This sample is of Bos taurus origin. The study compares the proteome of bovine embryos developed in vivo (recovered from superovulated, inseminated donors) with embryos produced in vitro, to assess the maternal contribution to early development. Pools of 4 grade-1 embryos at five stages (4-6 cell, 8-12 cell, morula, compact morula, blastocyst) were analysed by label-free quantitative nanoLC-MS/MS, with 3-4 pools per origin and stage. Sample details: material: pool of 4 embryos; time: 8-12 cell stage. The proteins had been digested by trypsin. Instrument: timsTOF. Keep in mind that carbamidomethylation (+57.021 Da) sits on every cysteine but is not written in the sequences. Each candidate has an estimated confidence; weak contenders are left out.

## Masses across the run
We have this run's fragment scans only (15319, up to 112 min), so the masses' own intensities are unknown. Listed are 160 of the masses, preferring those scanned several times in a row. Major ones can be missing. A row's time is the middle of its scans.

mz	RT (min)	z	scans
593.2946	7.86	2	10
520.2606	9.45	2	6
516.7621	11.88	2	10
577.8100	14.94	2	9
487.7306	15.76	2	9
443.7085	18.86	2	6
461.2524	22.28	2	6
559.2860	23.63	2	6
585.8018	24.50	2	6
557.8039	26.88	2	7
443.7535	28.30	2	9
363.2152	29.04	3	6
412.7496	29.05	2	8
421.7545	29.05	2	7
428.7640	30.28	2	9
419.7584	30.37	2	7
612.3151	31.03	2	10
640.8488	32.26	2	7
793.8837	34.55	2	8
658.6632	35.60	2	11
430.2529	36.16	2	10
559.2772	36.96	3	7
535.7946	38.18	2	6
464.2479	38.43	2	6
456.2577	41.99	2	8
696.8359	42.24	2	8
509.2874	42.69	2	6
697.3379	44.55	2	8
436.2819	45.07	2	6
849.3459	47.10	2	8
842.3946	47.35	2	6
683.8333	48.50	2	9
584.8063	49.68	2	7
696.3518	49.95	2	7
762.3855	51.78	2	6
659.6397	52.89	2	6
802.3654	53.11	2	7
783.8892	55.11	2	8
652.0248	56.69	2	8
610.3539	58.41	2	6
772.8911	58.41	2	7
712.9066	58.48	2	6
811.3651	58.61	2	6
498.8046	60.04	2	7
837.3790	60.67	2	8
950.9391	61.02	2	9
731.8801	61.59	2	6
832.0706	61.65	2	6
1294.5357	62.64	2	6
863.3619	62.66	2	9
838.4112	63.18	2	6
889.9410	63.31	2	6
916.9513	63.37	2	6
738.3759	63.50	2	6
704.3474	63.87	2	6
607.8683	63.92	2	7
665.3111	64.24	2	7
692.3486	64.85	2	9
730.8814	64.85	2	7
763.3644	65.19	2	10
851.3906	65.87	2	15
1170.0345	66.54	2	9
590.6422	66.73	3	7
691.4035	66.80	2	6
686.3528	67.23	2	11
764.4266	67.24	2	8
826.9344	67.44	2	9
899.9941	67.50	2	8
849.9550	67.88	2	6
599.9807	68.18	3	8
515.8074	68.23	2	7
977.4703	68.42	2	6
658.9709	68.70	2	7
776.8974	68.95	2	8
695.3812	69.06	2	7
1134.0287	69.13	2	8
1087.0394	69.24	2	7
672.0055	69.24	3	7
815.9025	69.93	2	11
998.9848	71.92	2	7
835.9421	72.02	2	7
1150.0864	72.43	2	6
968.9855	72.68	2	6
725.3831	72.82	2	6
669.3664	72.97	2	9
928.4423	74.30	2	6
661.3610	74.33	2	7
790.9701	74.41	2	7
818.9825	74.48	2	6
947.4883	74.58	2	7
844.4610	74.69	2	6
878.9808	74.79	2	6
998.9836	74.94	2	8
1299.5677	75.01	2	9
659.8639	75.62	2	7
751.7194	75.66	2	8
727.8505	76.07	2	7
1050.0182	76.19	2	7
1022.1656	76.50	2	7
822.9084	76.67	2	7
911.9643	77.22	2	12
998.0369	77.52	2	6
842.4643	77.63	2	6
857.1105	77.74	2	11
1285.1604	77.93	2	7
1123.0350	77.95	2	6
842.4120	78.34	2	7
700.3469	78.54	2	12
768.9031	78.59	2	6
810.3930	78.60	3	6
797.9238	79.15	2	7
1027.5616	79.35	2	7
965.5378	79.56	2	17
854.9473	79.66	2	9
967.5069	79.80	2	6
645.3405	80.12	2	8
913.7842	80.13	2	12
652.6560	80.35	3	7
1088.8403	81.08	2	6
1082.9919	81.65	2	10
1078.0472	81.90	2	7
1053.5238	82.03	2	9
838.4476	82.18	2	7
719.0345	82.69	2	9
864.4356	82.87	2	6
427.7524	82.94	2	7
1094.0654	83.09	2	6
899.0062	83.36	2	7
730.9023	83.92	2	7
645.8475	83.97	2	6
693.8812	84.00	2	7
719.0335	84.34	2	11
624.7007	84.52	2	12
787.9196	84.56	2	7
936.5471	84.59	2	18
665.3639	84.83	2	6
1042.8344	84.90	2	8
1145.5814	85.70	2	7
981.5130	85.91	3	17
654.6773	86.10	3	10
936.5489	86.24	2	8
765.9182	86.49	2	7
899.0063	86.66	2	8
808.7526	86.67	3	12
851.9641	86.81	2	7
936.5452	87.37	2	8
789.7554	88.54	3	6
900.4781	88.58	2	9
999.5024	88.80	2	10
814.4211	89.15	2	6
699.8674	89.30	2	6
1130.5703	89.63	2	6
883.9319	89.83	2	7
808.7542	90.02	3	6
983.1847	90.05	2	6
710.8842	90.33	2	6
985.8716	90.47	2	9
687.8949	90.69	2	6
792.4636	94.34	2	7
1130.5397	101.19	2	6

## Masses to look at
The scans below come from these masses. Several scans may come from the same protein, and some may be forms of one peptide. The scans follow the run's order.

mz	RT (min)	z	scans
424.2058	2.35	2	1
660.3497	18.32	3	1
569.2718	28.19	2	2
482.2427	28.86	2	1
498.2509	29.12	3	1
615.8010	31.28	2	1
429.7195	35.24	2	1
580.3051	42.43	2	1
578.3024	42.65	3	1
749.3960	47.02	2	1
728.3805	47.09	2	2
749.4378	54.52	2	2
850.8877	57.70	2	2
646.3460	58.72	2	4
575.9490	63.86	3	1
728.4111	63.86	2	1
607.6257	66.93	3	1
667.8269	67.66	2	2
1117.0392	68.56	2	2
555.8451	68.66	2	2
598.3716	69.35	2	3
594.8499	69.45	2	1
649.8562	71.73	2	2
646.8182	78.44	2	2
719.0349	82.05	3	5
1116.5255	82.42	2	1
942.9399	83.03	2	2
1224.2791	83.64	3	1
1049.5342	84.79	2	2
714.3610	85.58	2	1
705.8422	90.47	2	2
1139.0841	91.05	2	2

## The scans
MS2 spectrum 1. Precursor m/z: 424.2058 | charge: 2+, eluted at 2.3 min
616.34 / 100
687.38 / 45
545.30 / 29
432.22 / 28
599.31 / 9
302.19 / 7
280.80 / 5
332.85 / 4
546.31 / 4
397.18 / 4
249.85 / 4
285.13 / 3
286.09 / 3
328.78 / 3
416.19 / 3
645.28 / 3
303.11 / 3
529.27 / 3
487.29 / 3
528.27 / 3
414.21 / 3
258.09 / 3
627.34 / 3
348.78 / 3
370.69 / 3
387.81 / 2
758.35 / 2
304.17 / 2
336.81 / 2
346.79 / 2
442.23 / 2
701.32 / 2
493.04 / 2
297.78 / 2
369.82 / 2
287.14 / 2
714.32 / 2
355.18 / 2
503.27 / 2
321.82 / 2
Sequences that fit: {"CAALQER": "secure, 99%"}
From: TACC3 protein (TACC3, A6QL93)
Annotation:
287.14	y2-NH3
303.11	b3
414.21	y3-H2O
416.19	b4
432.22	y3
442.23	int. ALQE
528.27	y4-NH3
545.30	y4
599.31	y5-NH3
616.34	y5
687.38	y6

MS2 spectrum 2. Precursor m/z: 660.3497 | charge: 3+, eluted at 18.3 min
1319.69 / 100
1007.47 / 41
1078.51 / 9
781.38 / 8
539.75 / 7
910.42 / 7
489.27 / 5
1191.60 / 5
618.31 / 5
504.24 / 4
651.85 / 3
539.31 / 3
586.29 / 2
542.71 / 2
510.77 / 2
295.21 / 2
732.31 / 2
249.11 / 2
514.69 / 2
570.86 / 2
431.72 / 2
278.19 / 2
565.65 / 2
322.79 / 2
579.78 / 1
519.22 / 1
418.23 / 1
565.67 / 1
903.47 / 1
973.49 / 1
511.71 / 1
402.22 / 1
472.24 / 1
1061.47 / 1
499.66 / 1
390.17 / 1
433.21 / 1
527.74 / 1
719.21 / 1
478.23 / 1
Sequences that fit: not identified

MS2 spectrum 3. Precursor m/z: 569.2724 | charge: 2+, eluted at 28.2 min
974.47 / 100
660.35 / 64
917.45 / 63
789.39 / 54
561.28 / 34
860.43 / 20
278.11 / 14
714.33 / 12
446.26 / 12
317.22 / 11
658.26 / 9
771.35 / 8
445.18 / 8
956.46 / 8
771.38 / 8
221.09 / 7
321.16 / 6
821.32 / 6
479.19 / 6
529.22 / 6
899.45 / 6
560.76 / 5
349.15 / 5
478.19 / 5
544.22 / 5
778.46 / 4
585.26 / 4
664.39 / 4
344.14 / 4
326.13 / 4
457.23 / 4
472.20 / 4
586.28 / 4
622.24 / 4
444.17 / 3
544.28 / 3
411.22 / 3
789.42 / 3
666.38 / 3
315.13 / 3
Sequences that fit: {"YGGAEVDELGK": "secure, 99%"}
From: Phosphatidylethanolamine-binding protein 1 (PEBP1, P13696)
Annotation:
221.09	b2
278.11	b3
315.13	int. GGAE
317.22	y3
321.16	a4
349.15	b4
446.26	y4
457.23	int. VDEL
478.19	b5
560.76	prec-NH3²⁺
561.28	y5
660.35	y6
771.38	y7-H2O
789.39	y7
821.32	b8
860.43	y8
899.45	y9-H2O
917.45	y9
956.46	y10-H2O
974.47	y10

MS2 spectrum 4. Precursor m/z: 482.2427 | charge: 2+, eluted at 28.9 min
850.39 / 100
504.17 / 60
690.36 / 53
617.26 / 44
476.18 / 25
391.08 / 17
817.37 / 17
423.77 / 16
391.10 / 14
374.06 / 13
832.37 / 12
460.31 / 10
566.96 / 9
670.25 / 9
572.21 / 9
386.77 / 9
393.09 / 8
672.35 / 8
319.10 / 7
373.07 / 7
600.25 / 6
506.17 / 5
Sequences that fit: {"ICDDLISK": "secure, 99%"}
From: TACC3 protein (TACC3, A6QL93)
Annotation:
460.31	y4
476.18	a4
504.17	b4
617.26	b5
672.35	y6-H2O
690.36	y6
817.37	b7
850.39	y7

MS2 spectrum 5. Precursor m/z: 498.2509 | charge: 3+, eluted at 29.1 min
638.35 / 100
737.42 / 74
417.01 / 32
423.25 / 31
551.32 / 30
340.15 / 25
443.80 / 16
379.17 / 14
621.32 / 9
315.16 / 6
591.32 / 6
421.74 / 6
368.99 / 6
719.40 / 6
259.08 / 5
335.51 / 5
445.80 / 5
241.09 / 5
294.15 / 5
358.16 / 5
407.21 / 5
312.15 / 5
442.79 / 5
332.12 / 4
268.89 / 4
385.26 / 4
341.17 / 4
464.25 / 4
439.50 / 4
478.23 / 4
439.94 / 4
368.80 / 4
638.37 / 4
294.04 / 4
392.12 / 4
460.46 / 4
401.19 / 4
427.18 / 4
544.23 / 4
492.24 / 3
Sequences that fit: no confident match

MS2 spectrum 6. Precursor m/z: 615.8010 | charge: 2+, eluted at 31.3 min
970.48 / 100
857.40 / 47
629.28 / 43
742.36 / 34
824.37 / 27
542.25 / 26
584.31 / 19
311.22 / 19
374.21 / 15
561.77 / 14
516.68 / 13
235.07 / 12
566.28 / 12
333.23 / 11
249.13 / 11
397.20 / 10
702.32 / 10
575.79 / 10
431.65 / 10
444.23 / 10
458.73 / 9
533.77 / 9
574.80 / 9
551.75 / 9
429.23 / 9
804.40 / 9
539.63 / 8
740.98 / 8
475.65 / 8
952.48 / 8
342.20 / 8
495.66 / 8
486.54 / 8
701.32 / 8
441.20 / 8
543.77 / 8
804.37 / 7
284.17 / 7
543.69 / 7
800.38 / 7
Sequences that fit: {"M(ox)LLDLSEEHK": "secure, 99%"}
From: COMM domain containing 2 (COMMD2, A0AAA9TLK0)
Annotation:
284.17	y2
342.20	int. LLD
374.21	b3
429.23	int. LDLS
533.77	y9-NH3²⁺
542.25	y4
584.31	b5-H2O
629.28	y5
742.36	y6
800.38	b7-H2O
857.40	y7
952.48	y8-H2O
970.48	y8

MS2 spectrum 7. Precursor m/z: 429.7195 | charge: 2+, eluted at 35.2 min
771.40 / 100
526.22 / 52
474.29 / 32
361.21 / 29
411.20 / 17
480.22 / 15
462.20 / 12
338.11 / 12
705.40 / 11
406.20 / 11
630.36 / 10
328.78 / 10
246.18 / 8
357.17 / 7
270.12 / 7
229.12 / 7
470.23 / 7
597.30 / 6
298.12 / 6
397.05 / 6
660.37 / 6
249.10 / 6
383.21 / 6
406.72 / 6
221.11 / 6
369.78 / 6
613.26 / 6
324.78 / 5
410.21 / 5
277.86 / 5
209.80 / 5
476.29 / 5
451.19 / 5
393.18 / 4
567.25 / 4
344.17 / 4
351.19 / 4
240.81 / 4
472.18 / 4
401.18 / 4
Sequences that fit: unidentified

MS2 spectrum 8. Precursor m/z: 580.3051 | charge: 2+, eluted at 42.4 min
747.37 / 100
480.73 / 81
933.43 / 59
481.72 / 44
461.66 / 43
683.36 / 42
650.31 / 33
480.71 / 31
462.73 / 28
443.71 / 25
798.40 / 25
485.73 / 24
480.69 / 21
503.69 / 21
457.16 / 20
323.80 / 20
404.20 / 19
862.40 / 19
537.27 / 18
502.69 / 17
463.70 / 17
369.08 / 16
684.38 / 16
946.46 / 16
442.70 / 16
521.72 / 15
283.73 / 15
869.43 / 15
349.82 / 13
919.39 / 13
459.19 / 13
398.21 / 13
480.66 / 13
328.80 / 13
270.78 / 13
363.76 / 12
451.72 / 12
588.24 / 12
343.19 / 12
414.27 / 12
Sequences that fit: {"ILADPLDQM(ox)K": "probable, 90%"}
From: Reticulon (RTN1, E1BP30)
Annotation:
404.20	y3-H2O
650.31	y5
747.37	y6
798.40	y7-CH4SO
862.40	y7
869.43	y8-CH4SO
933.43	y8

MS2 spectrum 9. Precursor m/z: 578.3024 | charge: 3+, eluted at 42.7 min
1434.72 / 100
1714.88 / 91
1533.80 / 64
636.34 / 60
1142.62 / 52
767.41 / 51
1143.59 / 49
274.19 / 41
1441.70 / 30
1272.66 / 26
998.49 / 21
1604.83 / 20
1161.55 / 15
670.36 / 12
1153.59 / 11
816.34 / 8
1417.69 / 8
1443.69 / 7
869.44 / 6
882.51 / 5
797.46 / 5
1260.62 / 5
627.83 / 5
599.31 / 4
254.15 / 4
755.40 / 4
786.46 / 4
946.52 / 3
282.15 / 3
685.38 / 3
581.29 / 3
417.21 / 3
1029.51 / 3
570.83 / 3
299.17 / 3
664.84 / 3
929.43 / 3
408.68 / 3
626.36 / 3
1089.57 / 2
Sequences that fit: {"QAVYENELVAARDVR": "secure, 99%"}
From: Zona pellucida sperm-binding protein 4 (ZP4, Q9BH11)
Annotation:
274.19	y2
282.15	b3-NH3
299.17	b3
599.31	y5-NH3
627.83	y11-NH3²⁺
636.34	y11²⁺
670.36	y6-NH3
767.41	y13²⁺
786.46	y7
816.34	b7-H2O
882.51	y8-NH3
929.43	b8-H2O
1142.62	y10
1417.69	y12-NH3
1434.72	y12
1441.70	b13-H2O
1533.80	y13
1604.83	y14

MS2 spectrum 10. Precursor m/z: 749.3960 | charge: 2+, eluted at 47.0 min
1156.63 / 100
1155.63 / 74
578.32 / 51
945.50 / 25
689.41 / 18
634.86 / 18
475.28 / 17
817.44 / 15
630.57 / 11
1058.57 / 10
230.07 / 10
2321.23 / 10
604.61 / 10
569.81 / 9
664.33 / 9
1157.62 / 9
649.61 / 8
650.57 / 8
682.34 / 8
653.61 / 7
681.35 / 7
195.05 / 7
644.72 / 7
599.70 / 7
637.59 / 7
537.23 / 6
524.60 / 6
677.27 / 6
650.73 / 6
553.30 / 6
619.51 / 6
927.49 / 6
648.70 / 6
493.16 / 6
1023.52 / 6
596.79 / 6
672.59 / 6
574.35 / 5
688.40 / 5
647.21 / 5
Sequences that fit: {"DNLPLQENVTVQK": "secure, 99%"}
From: Kinesin-like protein (KIF2C, A0AAF6DLX8)
Annotation:
230.07	b2
475.28	y4
553.30	b5
569.81	y10-NH3²⁺
574.35	y5
578.32	y10²⁺
634.86	y11²⁺
664.33	b6-NH3
681.35	b6
688.40	y6
817.44	y7
927.49	y8-H2O
945.50	y8
1023.52	b9
1058.57	y9
1155.63	y10
1156.63	y10 13C

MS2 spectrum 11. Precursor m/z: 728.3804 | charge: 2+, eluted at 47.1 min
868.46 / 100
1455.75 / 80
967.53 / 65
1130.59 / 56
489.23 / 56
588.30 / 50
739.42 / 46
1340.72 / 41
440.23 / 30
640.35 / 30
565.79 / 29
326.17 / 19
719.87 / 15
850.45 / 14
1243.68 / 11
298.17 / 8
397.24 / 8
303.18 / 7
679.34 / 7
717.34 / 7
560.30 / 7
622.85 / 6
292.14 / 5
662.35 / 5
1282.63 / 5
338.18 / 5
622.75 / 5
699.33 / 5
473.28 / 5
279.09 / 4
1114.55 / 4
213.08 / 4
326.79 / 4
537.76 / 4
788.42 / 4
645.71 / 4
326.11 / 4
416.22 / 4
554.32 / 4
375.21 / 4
Sequences that fit: {"DPIYVEVSIHQR": "secure, 99%"}
From: Zona pellucida sperm-binding protein 4 (ZP4, Q9BH11)
Annotation:
213.08	b2
298.17	a3
303.18	y2
326.17	b3
440.23	y3
473.28	int. PIYV
489.23	b4
565.79	y9²⁺
588.30	b5
640.35	y5
662.35	y11-NH3²⁺
699.33	b6-H2O
717.34	b6
719.87	prec-NH3²⁺
739.42	y6
850.45	y7-H2O
868.46	y7
967.53	y8
1130.59	y9
1243.68	y10
1340.72	y11
1455.75	prec

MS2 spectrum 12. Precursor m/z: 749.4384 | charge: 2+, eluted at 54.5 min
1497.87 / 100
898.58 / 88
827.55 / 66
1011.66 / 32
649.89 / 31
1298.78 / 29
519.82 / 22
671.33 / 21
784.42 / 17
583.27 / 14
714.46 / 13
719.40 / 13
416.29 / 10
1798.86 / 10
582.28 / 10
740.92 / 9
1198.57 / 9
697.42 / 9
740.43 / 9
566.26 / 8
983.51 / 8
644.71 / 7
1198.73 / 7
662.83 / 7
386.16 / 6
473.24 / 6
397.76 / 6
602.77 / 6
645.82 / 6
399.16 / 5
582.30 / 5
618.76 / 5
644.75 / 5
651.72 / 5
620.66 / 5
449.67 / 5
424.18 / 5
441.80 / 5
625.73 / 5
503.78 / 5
Sequences that fit: {"AQTDALALQAVLRK": "probable, 90%"}
From: TACC3 protein (TACC3, A6QL93)
Annotation:
582.28	b6-H2O
583.27	b6-NH3
649.89	y12²⁺
671.33	b7
697.42	y6-NH3
714.46	y6
740.43	prec-H2O²⁺
740.92	prec-NH3²⁺
784.42	b8
827.55	y7
898.58	y8
983.51	b10
1011.66	y9
1298.78	y12
1497.87	prec

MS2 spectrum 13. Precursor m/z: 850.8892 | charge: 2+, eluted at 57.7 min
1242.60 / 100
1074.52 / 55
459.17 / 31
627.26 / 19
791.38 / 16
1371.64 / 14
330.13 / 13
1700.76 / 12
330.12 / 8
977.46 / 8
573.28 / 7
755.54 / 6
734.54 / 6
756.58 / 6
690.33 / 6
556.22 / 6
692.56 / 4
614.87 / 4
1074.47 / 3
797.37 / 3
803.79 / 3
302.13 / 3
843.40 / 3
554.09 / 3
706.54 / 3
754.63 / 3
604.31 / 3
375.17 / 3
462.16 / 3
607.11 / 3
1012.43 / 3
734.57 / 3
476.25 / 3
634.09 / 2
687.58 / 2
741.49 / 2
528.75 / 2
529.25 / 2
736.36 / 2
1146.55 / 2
Sequences that fit: {"DDVEPAPWTSEGIER": "secure, 99%"}
From: E3 ubiquitin-protein ligase UHRF (UHRF2, F1MFX7)
Annotation:
302.13	a3
330.13	b3
459.17	b4
528.75	y9-H2O²⁺
529.25	y9-NH3²⁺
556.22	b5
573.28	y10²⁺
627.26	b6
690.33	y6
791.38	y7
977.46	y8
1074.52	y9
1242.60	y11
1371.64	y12
1700.76	prec

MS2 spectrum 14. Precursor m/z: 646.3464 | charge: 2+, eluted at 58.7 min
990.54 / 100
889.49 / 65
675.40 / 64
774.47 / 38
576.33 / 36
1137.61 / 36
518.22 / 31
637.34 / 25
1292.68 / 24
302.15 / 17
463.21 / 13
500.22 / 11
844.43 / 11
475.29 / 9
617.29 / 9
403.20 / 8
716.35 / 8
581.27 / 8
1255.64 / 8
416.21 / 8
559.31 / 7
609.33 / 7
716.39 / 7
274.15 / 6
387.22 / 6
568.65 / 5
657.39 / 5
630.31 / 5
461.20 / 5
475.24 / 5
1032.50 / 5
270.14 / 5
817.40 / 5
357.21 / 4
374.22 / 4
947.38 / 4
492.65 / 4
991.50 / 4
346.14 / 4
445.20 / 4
Sequences that fit: {"GPFTDVVTTNLK": "secure, 99%"}
From: Vesicle-associated membrane protein-associated protein B (VAPB, A2VDZ9) (or a close relative)
Annotation:
274.15	a3
302.15	b3
357.21	y3-NH3
403.20	b4
416.21	int. VTTN
461.20	int. PFTD
463.21	int. FTDV
475.29	y4
518.22	b5
559.31	y5-NH3
576.33	y5
617.29	b6
637.34	prec-H2O²⁺
657.39	y6-H2O
675.40	y6
716.35	b7
774.47	y7
817.40	b8
889.49	y8
990.54	y9
1032.50	b10
1137.61	y10

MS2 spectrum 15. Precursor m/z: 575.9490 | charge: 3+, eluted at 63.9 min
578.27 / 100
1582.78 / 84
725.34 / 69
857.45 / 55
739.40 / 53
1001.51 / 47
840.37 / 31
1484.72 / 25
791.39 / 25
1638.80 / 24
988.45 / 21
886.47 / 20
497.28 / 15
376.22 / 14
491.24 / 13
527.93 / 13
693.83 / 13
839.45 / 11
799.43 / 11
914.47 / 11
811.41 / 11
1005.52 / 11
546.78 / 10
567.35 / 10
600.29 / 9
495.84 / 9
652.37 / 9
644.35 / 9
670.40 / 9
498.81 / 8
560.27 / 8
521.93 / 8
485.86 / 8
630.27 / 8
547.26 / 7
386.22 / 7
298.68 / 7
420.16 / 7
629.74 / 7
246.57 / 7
Sequences that fit: {"SGPVRLEFDFSDATGK": "secure, 99%"}
From: TACC3 protein (TACC3, A6QL93)
Annotation:
376.22	y4
491.24	y5
497.28	b5
527.93	y14³⁺
578.27	y6
725.34	y7
739.40	b7
791.39	y14²⁺
840.37	y8
886.47	b8
1001.51	b9
1484.72	y13
1638.80	y15

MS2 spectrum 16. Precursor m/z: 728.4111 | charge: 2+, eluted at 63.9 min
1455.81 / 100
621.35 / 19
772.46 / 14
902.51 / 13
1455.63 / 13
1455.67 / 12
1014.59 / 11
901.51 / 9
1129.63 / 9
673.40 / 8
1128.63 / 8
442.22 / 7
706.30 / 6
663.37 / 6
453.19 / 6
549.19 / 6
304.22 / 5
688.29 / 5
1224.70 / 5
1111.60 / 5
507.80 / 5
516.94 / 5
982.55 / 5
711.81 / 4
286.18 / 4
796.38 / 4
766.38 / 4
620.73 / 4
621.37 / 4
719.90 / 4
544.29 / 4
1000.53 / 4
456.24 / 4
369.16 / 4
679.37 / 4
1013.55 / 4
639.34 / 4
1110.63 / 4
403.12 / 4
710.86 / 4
Sequences that fit: {"DVLNLEVLEQRK": "secure, 99%"}
From: Shootin-1 (SHTN1, A0A3Q1MCX8)
Annotation:
286.18	y2-NH3
442.22	b4
456.24	int. NLEV
507.80	y8²⁺
621.35	y10²⁺
673.40	y5
719.90	prec-NH3²⁺
766.38	b7-NH3
772.46	y6
901.51	y7
1014.59	y8
1110.63	y9-H2O
1111.60	y9-NH3
1128.63	y9
1129.63	y9 13C
1224.70	y10-NH3
1455.81	prec

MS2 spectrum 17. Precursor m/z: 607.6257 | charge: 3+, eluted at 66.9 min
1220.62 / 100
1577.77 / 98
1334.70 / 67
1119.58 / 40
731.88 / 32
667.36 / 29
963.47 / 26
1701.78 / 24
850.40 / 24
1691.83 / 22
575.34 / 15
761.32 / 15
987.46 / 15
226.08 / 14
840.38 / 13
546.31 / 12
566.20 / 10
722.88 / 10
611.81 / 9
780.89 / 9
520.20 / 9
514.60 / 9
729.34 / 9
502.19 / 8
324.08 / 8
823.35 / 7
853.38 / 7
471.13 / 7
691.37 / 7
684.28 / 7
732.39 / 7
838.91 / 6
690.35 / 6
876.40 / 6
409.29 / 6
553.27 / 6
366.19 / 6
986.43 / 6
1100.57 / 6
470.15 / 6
Sequences that fit: {"ENDELTRICDDLISK": "secure, 99%"}
From: TACC3 protein (TACC3, A6QL93)
Annotation:
226.08	b2-H2O
470.15	b4-H2O
471.13	b4-NH3
575.34	y5
667.36	y11²⁺
684.28	b6-H2O
722.88	y12-H2O²⁺
731.88	y12²⁺
780.89	y13-NH3²⁺
840.38	b7-H2O
850.40	y7
963.47	y8
1119.58	y9
1220.62	y10
1577.77	y13
1691.83	y14

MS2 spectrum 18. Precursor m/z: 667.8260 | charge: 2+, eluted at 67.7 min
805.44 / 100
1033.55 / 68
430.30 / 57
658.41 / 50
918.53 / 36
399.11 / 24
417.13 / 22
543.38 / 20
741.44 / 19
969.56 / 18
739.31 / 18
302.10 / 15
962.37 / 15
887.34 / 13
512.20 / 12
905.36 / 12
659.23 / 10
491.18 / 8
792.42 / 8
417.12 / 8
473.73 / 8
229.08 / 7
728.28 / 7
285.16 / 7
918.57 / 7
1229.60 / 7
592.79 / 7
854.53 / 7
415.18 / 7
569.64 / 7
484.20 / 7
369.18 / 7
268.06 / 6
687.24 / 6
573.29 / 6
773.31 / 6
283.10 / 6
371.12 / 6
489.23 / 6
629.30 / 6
Sequences that fit: {"DGEDLM(ox)DIGILK": "secure, 99%"}
From: Cullin-1 (LOC112446327, A0AAA9TP30)
Annotation:
302.10	b3
399.11	b4-H2O
415.18	int. GEDL
417.13	b4
430.30	y4
489.23	int. LM(ox)DI
491.18	int. DLM(ox)D
512.20	b5-H2O
543.38	y5
573.29	y10-NH3²⁺
658.41	y6
659.23	b6-H2O
805.44	y7
854.53	y8-CH4SO
887.34	b8-H2O
905.36	b8
918.53	y8
962.37	b9
969.56	y9-CH4SO
1033.55	y9

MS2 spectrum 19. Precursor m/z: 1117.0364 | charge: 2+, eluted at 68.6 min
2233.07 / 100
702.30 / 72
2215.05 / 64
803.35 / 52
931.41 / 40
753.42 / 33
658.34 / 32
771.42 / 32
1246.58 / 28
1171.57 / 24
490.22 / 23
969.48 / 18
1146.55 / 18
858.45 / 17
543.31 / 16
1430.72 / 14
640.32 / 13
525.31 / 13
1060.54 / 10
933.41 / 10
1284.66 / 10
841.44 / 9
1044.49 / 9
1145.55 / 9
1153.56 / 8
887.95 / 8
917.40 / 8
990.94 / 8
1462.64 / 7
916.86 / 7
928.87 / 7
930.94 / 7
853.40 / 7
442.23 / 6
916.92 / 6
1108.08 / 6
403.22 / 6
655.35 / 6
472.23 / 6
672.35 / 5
Sequences that fit: {"SATIVADLSETTIQTPDGEER": "secure, 99%"}
From: Aladin (AAAS, Q0VC02)
Annotation:
490.22	y4
525.31	b6-H2O
543.31	b6
640.32	b7-H2O
658.34	b7
702.30	y6
753.42	b8-H2O
771.42	b8
803.35	y7
858.45	b9
930.94	y17²⁺
931.41	y8
969.48	b10-H2O
1044.49	y9
1145.55	y10
1171.57	b12-H2O
1246.58	y11
1284.66	b13-H2O
1430.72	b14
1462.64	y13
2233.07	prec

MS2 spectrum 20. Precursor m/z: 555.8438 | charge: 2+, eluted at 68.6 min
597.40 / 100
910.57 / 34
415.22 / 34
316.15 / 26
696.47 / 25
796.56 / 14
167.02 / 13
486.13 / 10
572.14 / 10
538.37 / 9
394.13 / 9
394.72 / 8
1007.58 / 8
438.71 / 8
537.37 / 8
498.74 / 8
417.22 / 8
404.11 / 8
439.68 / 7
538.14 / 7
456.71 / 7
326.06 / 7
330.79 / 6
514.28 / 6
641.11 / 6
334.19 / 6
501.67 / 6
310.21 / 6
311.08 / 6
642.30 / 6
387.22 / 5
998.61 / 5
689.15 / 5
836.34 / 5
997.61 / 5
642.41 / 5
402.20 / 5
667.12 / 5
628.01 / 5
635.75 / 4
Sequences that fit: {"LSDVVPVILR": "secure, 99%"}
From: Tubulin-specific chaperone D (TBCD, Q28205)
Annotation:
310.21	int. PVI
316.15	b3
387.22	a4
415.22	b4
514.28	b5
597.40	y5
696.47	y6
910.57	y8
997.61	y9
998.61	y9 13C

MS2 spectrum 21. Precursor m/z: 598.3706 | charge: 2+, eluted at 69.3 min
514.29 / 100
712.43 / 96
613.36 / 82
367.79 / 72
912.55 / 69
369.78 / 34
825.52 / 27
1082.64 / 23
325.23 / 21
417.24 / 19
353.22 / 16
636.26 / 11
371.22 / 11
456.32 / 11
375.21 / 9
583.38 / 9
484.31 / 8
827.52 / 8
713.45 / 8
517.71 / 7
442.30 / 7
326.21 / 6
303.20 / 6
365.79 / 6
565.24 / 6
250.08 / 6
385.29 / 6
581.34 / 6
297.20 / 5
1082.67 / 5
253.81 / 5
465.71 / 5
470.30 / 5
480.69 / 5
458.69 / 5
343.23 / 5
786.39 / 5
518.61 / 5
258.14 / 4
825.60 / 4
Sequences that fit: {"LGLSLVVPGGGVK": "secure, 99%"}
From: Gamma-soluble NSF attachment protein (NAPG, P81127)
Annotation:
258.14	int. GLS
303.20	y3
353.22	b4-H2O
371.22	b4
417.24	y5
456.32	a5
484.31	b5
514.29	y6
583.38	b6
613.36	y7
712.43	y8
825.52	y9
912.55	y10
1082.64	y12

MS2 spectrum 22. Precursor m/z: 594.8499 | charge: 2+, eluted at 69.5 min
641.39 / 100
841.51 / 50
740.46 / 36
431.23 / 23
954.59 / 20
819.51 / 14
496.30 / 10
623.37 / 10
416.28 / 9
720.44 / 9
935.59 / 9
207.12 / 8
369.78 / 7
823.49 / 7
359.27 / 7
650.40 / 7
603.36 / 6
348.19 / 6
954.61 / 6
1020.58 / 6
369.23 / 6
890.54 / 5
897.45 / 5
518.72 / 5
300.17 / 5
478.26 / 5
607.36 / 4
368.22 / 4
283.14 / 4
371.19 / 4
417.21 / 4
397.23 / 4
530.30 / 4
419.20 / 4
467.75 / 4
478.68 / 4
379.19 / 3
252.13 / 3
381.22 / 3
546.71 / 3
Sequences that fit: {"SFLTVPQGLVK": "secure, 99%"}
From: Glomulin, FKBP associated protein (GLMN, E1BA27)
Annotation:
348.19	b3
416.28	y4
431.23	b4-H2O
530.30	b5-H2O
641.39	y6
740.46	y7
823.49	y8-H2O
841.51	y8
954.59	y9
Looks chimeric with: VAEAVATFLIR, charge 2, m/z 595.35; its peaks: b4 371.19, y6 720.44, y7 819.51, y8 890.54

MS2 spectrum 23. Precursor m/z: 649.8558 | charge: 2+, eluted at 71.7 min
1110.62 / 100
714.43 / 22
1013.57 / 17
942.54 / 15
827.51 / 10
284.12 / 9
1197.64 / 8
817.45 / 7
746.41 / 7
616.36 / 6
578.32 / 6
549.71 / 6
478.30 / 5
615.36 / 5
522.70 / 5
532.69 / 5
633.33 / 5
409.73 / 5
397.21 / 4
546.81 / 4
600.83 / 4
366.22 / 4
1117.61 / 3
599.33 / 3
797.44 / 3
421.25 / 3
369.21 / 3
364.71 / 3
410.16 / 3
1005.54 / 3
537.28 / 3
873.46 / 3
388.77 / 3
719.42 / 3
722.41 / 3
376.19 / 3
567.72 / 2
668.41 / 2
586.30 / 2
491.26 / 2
Sequences that fit: {"TSPADLVHLAFK": "secure, 99%"}
From: Tubulin-specific chaperone D (TBCD, Q28205)
Annotation:
284.12	int. PAD
397.21	int. PADL
421.25	int. VHLA
478.30	y4
546.81	y10-H2O²⁺
599.33	y11²⁺
615.36	y5
633.33	int. PADLVH
714.43	y6
827.51	y7
942.54	y8
1013.57	y9
1110.62	y10

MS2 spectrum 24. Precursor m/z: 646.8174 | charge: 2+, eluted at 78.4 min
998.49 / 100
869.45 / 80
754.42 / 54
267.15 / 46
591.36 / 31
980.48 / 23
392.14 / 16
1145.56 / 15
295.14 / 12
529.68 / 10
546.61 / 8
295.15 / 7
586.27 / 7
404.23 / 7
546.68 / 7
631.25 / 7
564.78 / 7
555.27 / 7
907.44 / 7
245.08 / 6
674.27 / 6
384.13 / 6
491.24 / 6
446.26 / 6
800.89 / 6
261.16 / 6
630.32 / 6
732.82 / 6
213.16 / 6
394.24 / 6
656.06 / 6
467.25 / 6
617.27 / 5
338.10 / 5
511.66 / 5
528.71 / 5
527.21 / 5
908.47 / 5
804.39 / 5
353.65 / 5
Sequences that fit: {"FFEDYGLFVR": "secure, 99%"}
From: Heat shock protein 75 kDa, mitochondrial (TRAP1, Q2TBI4)
Annotation:
261.16	int. LF
267.15	a2
295.14	b2
392.14	int. FED
404.23	y3-NH3
491.24	y8-NH3²⁺
591.36	y5
754.42	y6
869.45	y7
980.48	y8-H2O
998.49	y8
1145.56	y9

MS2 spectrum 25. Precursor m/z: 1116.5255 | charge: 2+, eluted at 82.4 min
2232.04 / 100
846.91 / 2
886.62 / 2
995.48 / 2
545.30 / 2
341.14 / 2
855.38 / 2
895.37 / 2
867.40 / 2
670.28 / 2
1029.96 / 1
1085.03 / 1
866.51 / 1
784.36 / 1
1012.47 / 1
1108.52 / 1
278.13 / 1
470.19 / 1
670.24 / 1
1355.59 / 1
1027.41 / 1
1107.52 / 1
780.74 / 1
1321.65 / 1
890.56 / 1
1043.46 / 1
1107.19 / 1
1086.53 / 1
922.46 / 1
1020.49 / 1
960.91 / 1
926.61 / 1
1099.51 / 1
Sequences that fit: {"NPEEAELEDTLNHVM(ox)TVFK": "probable, 90%"}
From: Cullin-1 (LOC112446327, A0AAA9TP30)
Annotation:
341.14	b3
470.19	b4
895.37	b8-NH3
1027.41	b9
1043.46	b18²⁺
1107.52	prec-H2O²⁺
1355.59	b12
2232.04	prec

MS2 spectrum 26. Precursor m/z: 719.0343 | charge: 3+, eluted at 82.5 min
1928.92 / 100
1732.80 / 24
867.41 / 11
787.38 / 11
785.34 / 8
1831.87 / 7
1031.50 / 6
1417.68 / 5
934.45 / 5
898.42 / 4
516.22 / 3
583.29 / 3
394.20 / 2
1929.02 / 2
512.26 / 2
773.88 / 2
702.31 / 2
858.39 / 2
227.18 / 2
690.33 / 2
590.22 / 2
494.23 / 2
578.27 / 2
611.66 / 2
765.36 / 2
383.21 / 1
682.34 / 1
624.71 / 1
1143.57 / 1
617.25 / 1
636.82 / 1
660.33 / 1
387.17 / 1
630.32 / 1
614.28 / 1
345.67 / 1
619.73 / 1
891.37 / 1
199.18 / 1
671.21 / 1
Sequences that fit: {"LIPVWEASDLPFPSHYQR": "secure, 99%"}
From: Zona pellucida sperm-binding protein 4 (ZP4, Q9BH11)
Annotation:
199.18	a2
227.18	b2
345.67	y5²⁺
383.21	int. PVW
394.20	y6²⁺
583.29	int. PVWEA
630.32	y10²⁺
690.33	y5
765.36	y13-NH3²⁺
773.88	y13²⁺
787.38	y6
858.39	y14-NH3²⁺
934.45	y7
1031.50	y8
1417.68	y12
1732.80	y14
1831.87	y15
1928.92	y16

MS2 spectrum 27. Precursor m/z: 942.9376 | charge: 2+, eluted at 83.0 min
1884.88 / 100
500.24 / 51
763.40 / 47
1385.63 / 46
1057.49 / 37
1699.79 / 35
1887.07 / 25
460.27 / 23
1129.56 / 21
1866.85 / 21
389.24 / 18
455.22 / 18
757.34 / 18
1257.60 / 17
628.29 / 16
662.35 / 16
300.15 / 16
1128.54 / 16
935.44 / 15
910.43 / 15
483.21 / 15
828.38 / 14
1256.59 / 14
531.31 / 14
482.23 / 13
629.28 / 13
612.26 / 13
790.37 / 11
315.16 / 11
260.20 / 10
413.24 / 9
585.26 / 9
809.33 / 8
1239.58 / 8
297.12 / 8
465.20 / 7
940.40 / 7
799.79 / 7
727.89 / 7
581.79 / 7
Sequences that fit: {"NATNVEQAFM(ox)TMAAEIK": "secure, 99%"}
From: Ras-related protein Rab-1B (RAB1B, Q2HJH2)
Annotation:
260.20	y2
315.16	int. TNV
389.24	y3
460.27	y4
482.23	b5-H2O
483.21	b5-NH3
500.24	b5
531.31	y5
612.26	b6-NH3
629.28	b6
662.35	y6
757.34	b7
763.40	y7
828.38	b8
910.43	y8
1057.49	y9
1128.54	y10
1239.58	y11-NH3
1256.59	y11
1257.60	y11 13C
1385.63	y12
1699.79	y15
1884.88	prec

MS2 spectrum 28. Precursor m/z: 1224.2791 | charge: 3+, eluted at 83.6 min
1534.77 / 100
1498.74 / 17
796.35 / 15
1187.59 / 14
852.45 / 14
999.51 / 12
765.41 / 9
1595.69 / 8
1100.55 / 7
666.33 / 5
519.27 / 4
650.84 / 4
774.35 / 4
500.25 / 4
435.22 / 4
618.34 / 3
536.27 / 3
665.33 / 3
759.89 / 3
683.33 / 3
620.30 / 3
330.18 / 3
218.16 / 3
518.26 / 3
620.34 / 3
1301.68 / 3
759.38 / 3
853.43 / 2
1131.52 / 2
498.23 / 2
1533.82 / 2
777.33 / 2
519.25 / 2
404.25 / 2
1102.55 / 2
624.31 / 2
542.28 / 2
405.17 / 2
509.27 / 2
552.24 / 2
Sequences that fit: {"LIPVWEASDLPFPSHYQRFSISTFSFVDSVAK": "probable, 90%"}
From: Zona pellucida sperm-binding protein 4 (ZP4, Q9BH11)
Annotation:
404.25	y4
519.27	y5
618.34	y6
650.84	y12²⁺
759.38	y14-NH3²⁺
759.89	y14-NH3²⁺ 13C
765.41	y7
852.45	y8
999.51	y9
1100.55	y10
1187.59	y11
1534.77	y14

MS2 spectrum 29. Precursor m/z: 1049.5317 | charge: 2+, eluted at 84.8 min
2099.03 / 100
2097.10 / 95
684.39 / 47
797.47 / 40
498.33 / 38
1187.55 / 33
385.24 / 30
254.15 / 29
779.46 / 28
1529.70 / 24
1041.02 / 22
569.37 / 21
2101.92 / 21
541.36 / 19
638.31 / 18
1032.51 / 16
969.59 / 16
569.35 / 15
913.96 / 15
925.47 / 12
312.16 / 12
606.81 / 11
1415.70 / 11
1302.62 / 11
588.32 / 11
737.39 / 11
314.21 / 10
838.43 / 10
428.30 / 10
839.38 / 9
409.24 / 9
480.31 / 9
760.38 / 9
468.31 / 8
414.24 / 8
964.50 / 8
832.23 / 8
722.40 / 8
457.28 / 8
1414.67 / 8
Sequences that fit: {"ATVLLADINDFSTVNDVYK": "secure, 99%"}
From: 2-iminobutanoate/2-iminopropanoate deaminase (RIDA, Q3T114)
Annotation:
254.15	b3-H2O
385.24	b4
409.24	y3
498.33	b5
541.36	a6
569.37	b6
638.31	y5
684.39	b7
737.39	y6
779.46	b8-H2O
797.47	b8
838.43	y7
913.96	y16²⁺
925.47	y8
1041.02	prec-NH3²⁺
1187.55	y10
1414.67	y12
1529.70	y13

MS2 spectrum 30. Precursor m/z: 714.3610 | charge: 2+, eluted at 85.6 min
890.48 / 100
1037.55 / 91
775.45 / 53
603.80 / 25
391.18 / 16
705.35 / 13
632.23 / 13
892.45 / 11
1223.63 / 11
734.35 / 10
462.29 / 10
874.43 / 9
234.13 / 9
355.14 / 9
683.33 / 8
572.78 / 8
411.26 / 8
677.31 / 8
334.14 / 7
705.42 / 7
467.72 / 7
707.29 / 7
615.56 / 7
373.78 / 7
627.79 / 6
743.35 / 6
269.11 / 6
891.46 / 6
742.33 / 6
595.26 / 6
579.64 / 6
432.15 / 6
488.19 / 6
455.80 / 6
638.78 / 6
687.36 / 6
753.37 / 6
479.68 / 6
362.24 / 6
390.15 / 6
Sequences that fit: {"GFWFDAEITTLK": "probable, 90%"}
From: E3 ubiquitin-protein ligase UHRF (UHRF2, F1MFX7)
Annotation:
334.14	int. FDA
391.18	b3
462.29	y4
603.80	y10-NH3²⁺
705.35	prec-H2O²⁺
775.45	y7
890.48	y8
1037.55	y9
1223.63	y10

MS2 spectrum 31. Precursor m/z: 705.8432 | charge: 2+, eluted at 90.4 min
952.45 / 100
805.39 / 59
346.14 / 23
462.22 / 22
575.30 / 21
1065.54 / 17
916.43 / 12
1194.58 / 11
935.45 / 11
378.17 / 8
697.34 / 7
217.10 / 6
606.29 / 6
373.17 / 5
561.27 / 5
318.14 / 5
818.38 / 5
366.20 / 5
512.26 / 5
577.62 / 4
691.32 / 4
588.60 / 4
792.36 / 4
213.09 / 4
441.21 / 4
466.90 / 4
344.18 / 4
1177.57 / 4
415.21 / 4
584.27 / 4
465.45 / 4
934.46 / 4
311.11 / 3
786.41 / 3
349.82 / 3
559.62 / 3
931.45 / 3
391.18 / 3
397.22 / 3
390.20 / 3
Sequences that fit: {"IFESEAKELCGK": "probable, 90%"}
From: Storkhead box 1 (STOX1, A0AAA9SMG7)
Annotation:
390.20	b3
606.29	y5
697.34	prec-NH3²⁺
916.43	b8-H2O
934.46	b8

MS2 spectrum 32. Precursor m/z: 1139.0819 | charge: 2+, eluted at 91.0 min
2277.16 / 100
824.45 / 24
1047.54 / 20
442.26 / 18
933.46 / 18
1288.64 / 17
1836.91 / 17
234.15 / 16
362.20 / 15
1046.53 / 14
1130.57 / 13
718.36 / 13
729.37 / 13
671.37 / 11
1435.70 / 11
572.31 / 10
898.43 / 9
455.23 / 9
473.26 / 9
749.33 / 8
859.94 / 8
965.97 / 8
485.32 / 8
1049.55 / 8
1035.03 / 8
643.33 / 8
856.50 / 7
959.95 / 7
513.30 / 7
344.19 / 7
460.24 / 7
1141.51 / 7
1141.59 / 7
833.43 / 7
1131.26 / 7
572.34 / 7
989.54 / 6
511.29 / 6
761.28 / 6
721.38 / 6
Sequences that fit: {"SGILAAESIFNQLTNENLQSK": "secure, 99%"}
From: Electron transfer flavoprotein-ubiquinone oxidoreductase, mitochondrial (ETFDH, Q2KIG0)
Annotation:
234.15	y2
344.19	y3-H2O
362.20	y3
442.26	b5
513.30	b6
572.31	y5-NH3
718.36	y6
729.37	b8
824.45	b9-H2O
933.46	y8
989.54	b10
1046.53	y9
1130.57	prec-NH3²⁺
1288.64	y11
1435.70	y12
2277.16	prec

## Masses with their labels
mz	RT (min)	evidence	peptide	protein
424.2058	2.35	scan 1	CAALQER	TACC3
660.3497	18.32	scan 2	unassigned	-
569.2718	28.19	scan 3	YGGAEVDELGK	PEBP1
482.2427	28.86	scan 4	ICDDLISK	TACC3
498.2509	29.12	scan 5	unassigned	-
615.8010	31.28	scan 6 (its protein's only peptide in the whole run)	M(ox)LLDLSEEHK	COMMD2 (rests on one peptide)
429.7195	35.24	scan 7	unassigned	-
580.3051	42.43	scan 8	ILADPLDQM(ox)K	RTN1
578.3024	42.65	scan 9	QAVYENELVAARDVR	ZP4
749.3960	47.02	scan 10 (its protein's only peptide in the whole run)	DNLPLQENVTVQK	KIF2C (rests on one peptide)
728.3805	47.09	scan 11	DPIYVEVSIHQR	ZP4
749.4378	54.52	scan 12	AQTDALALQAVLRK	TACC3
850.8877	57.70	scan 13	DDVEPAPWTSEGIER	UHRF2
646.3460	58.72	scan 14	GPFTDVVTTNLK	VAPB (or a close relative)
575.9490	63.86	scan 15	SGPVRLEFDFSDATGK	TACC3
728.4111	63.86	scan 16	DVLNLEVLEQRK	SHTN1
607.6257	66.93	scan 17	ENDELTRICDDLISK	TACC3
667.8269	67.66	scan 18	DGEDLM(ox)DIGILK	Cullin-1 (A0AAA9TP30)
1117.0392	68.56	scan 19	SATIVADLSETTIQTPDGEER	AAAS
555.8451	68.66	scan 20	LSDVVPVILR	TBCD
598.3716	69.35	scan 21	LGLSLVVPGGGVK	NAPG
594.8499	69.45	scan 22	SFLTVPQGLVK	GLMN
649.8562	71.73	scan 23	TSPADLVHLAFK	TBCD
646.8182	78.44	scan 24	FFEDYGLFVR	TRAP1
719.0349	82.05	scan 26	LIPVWEASDLPFPSHYQR	ZP4
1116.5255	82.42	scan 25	NPEEAELEDTLNHVM(ox)TVFK	Cullin-1 (A0AAA9TP30)
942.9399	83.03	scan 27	NATNVEQAFM(ox)TMAAEIK	RAB1B
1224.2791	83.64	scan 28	LIPVWEASDLPFPSHYQRFSISTFSFVDSVAK	ZP4
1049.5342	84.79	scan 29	ATVLLADINDFSTVNDVYK	RIDA
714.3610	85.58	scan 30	GFWFDAEITTLK	UHRF2
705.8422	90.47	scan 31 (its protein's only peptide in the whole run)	IFESEAKELCGK	STOX1 (rests on one peptide)
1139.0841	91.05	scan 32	SGILAAESIFNQLTNENLQSK	ETFDH

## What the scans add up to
- Scans 1, 4, 12, 15 and 17: 5 peptides of TACC3 protein (TACC3, A6QL93). These scans cover residues 300-315, 634-640, 761-774 and 792-806 of its 810 residues.
- Scans 9, 11, 26 and 28: 4 peptides of Zona pellucida sperm-binding protein 4 (ZP4, Q9BH11). These scans cover residues 252-266, 344-355 and 399-430 of its 534 residues.
- Scans 13 and 30: 2 peptides of E3 ubiquitin-protein ligase UHRF (UHRF2, F1MFX7). These scans cover residues 262-273 and 614-628 of its 802 residues.
- Scans 18 and 25: 2 peptides of Cullin-1 (LOC112446327, A0AAA9TP30). These scans cover residues 98-109 and 427-445 of its 767 residues.
- Scans 20 and 23: 2 peptides of Tubulin-specific chaperone D (TBCD, Q28205). These scans cover residues 101-112 and 444-453 of its 1199 residues.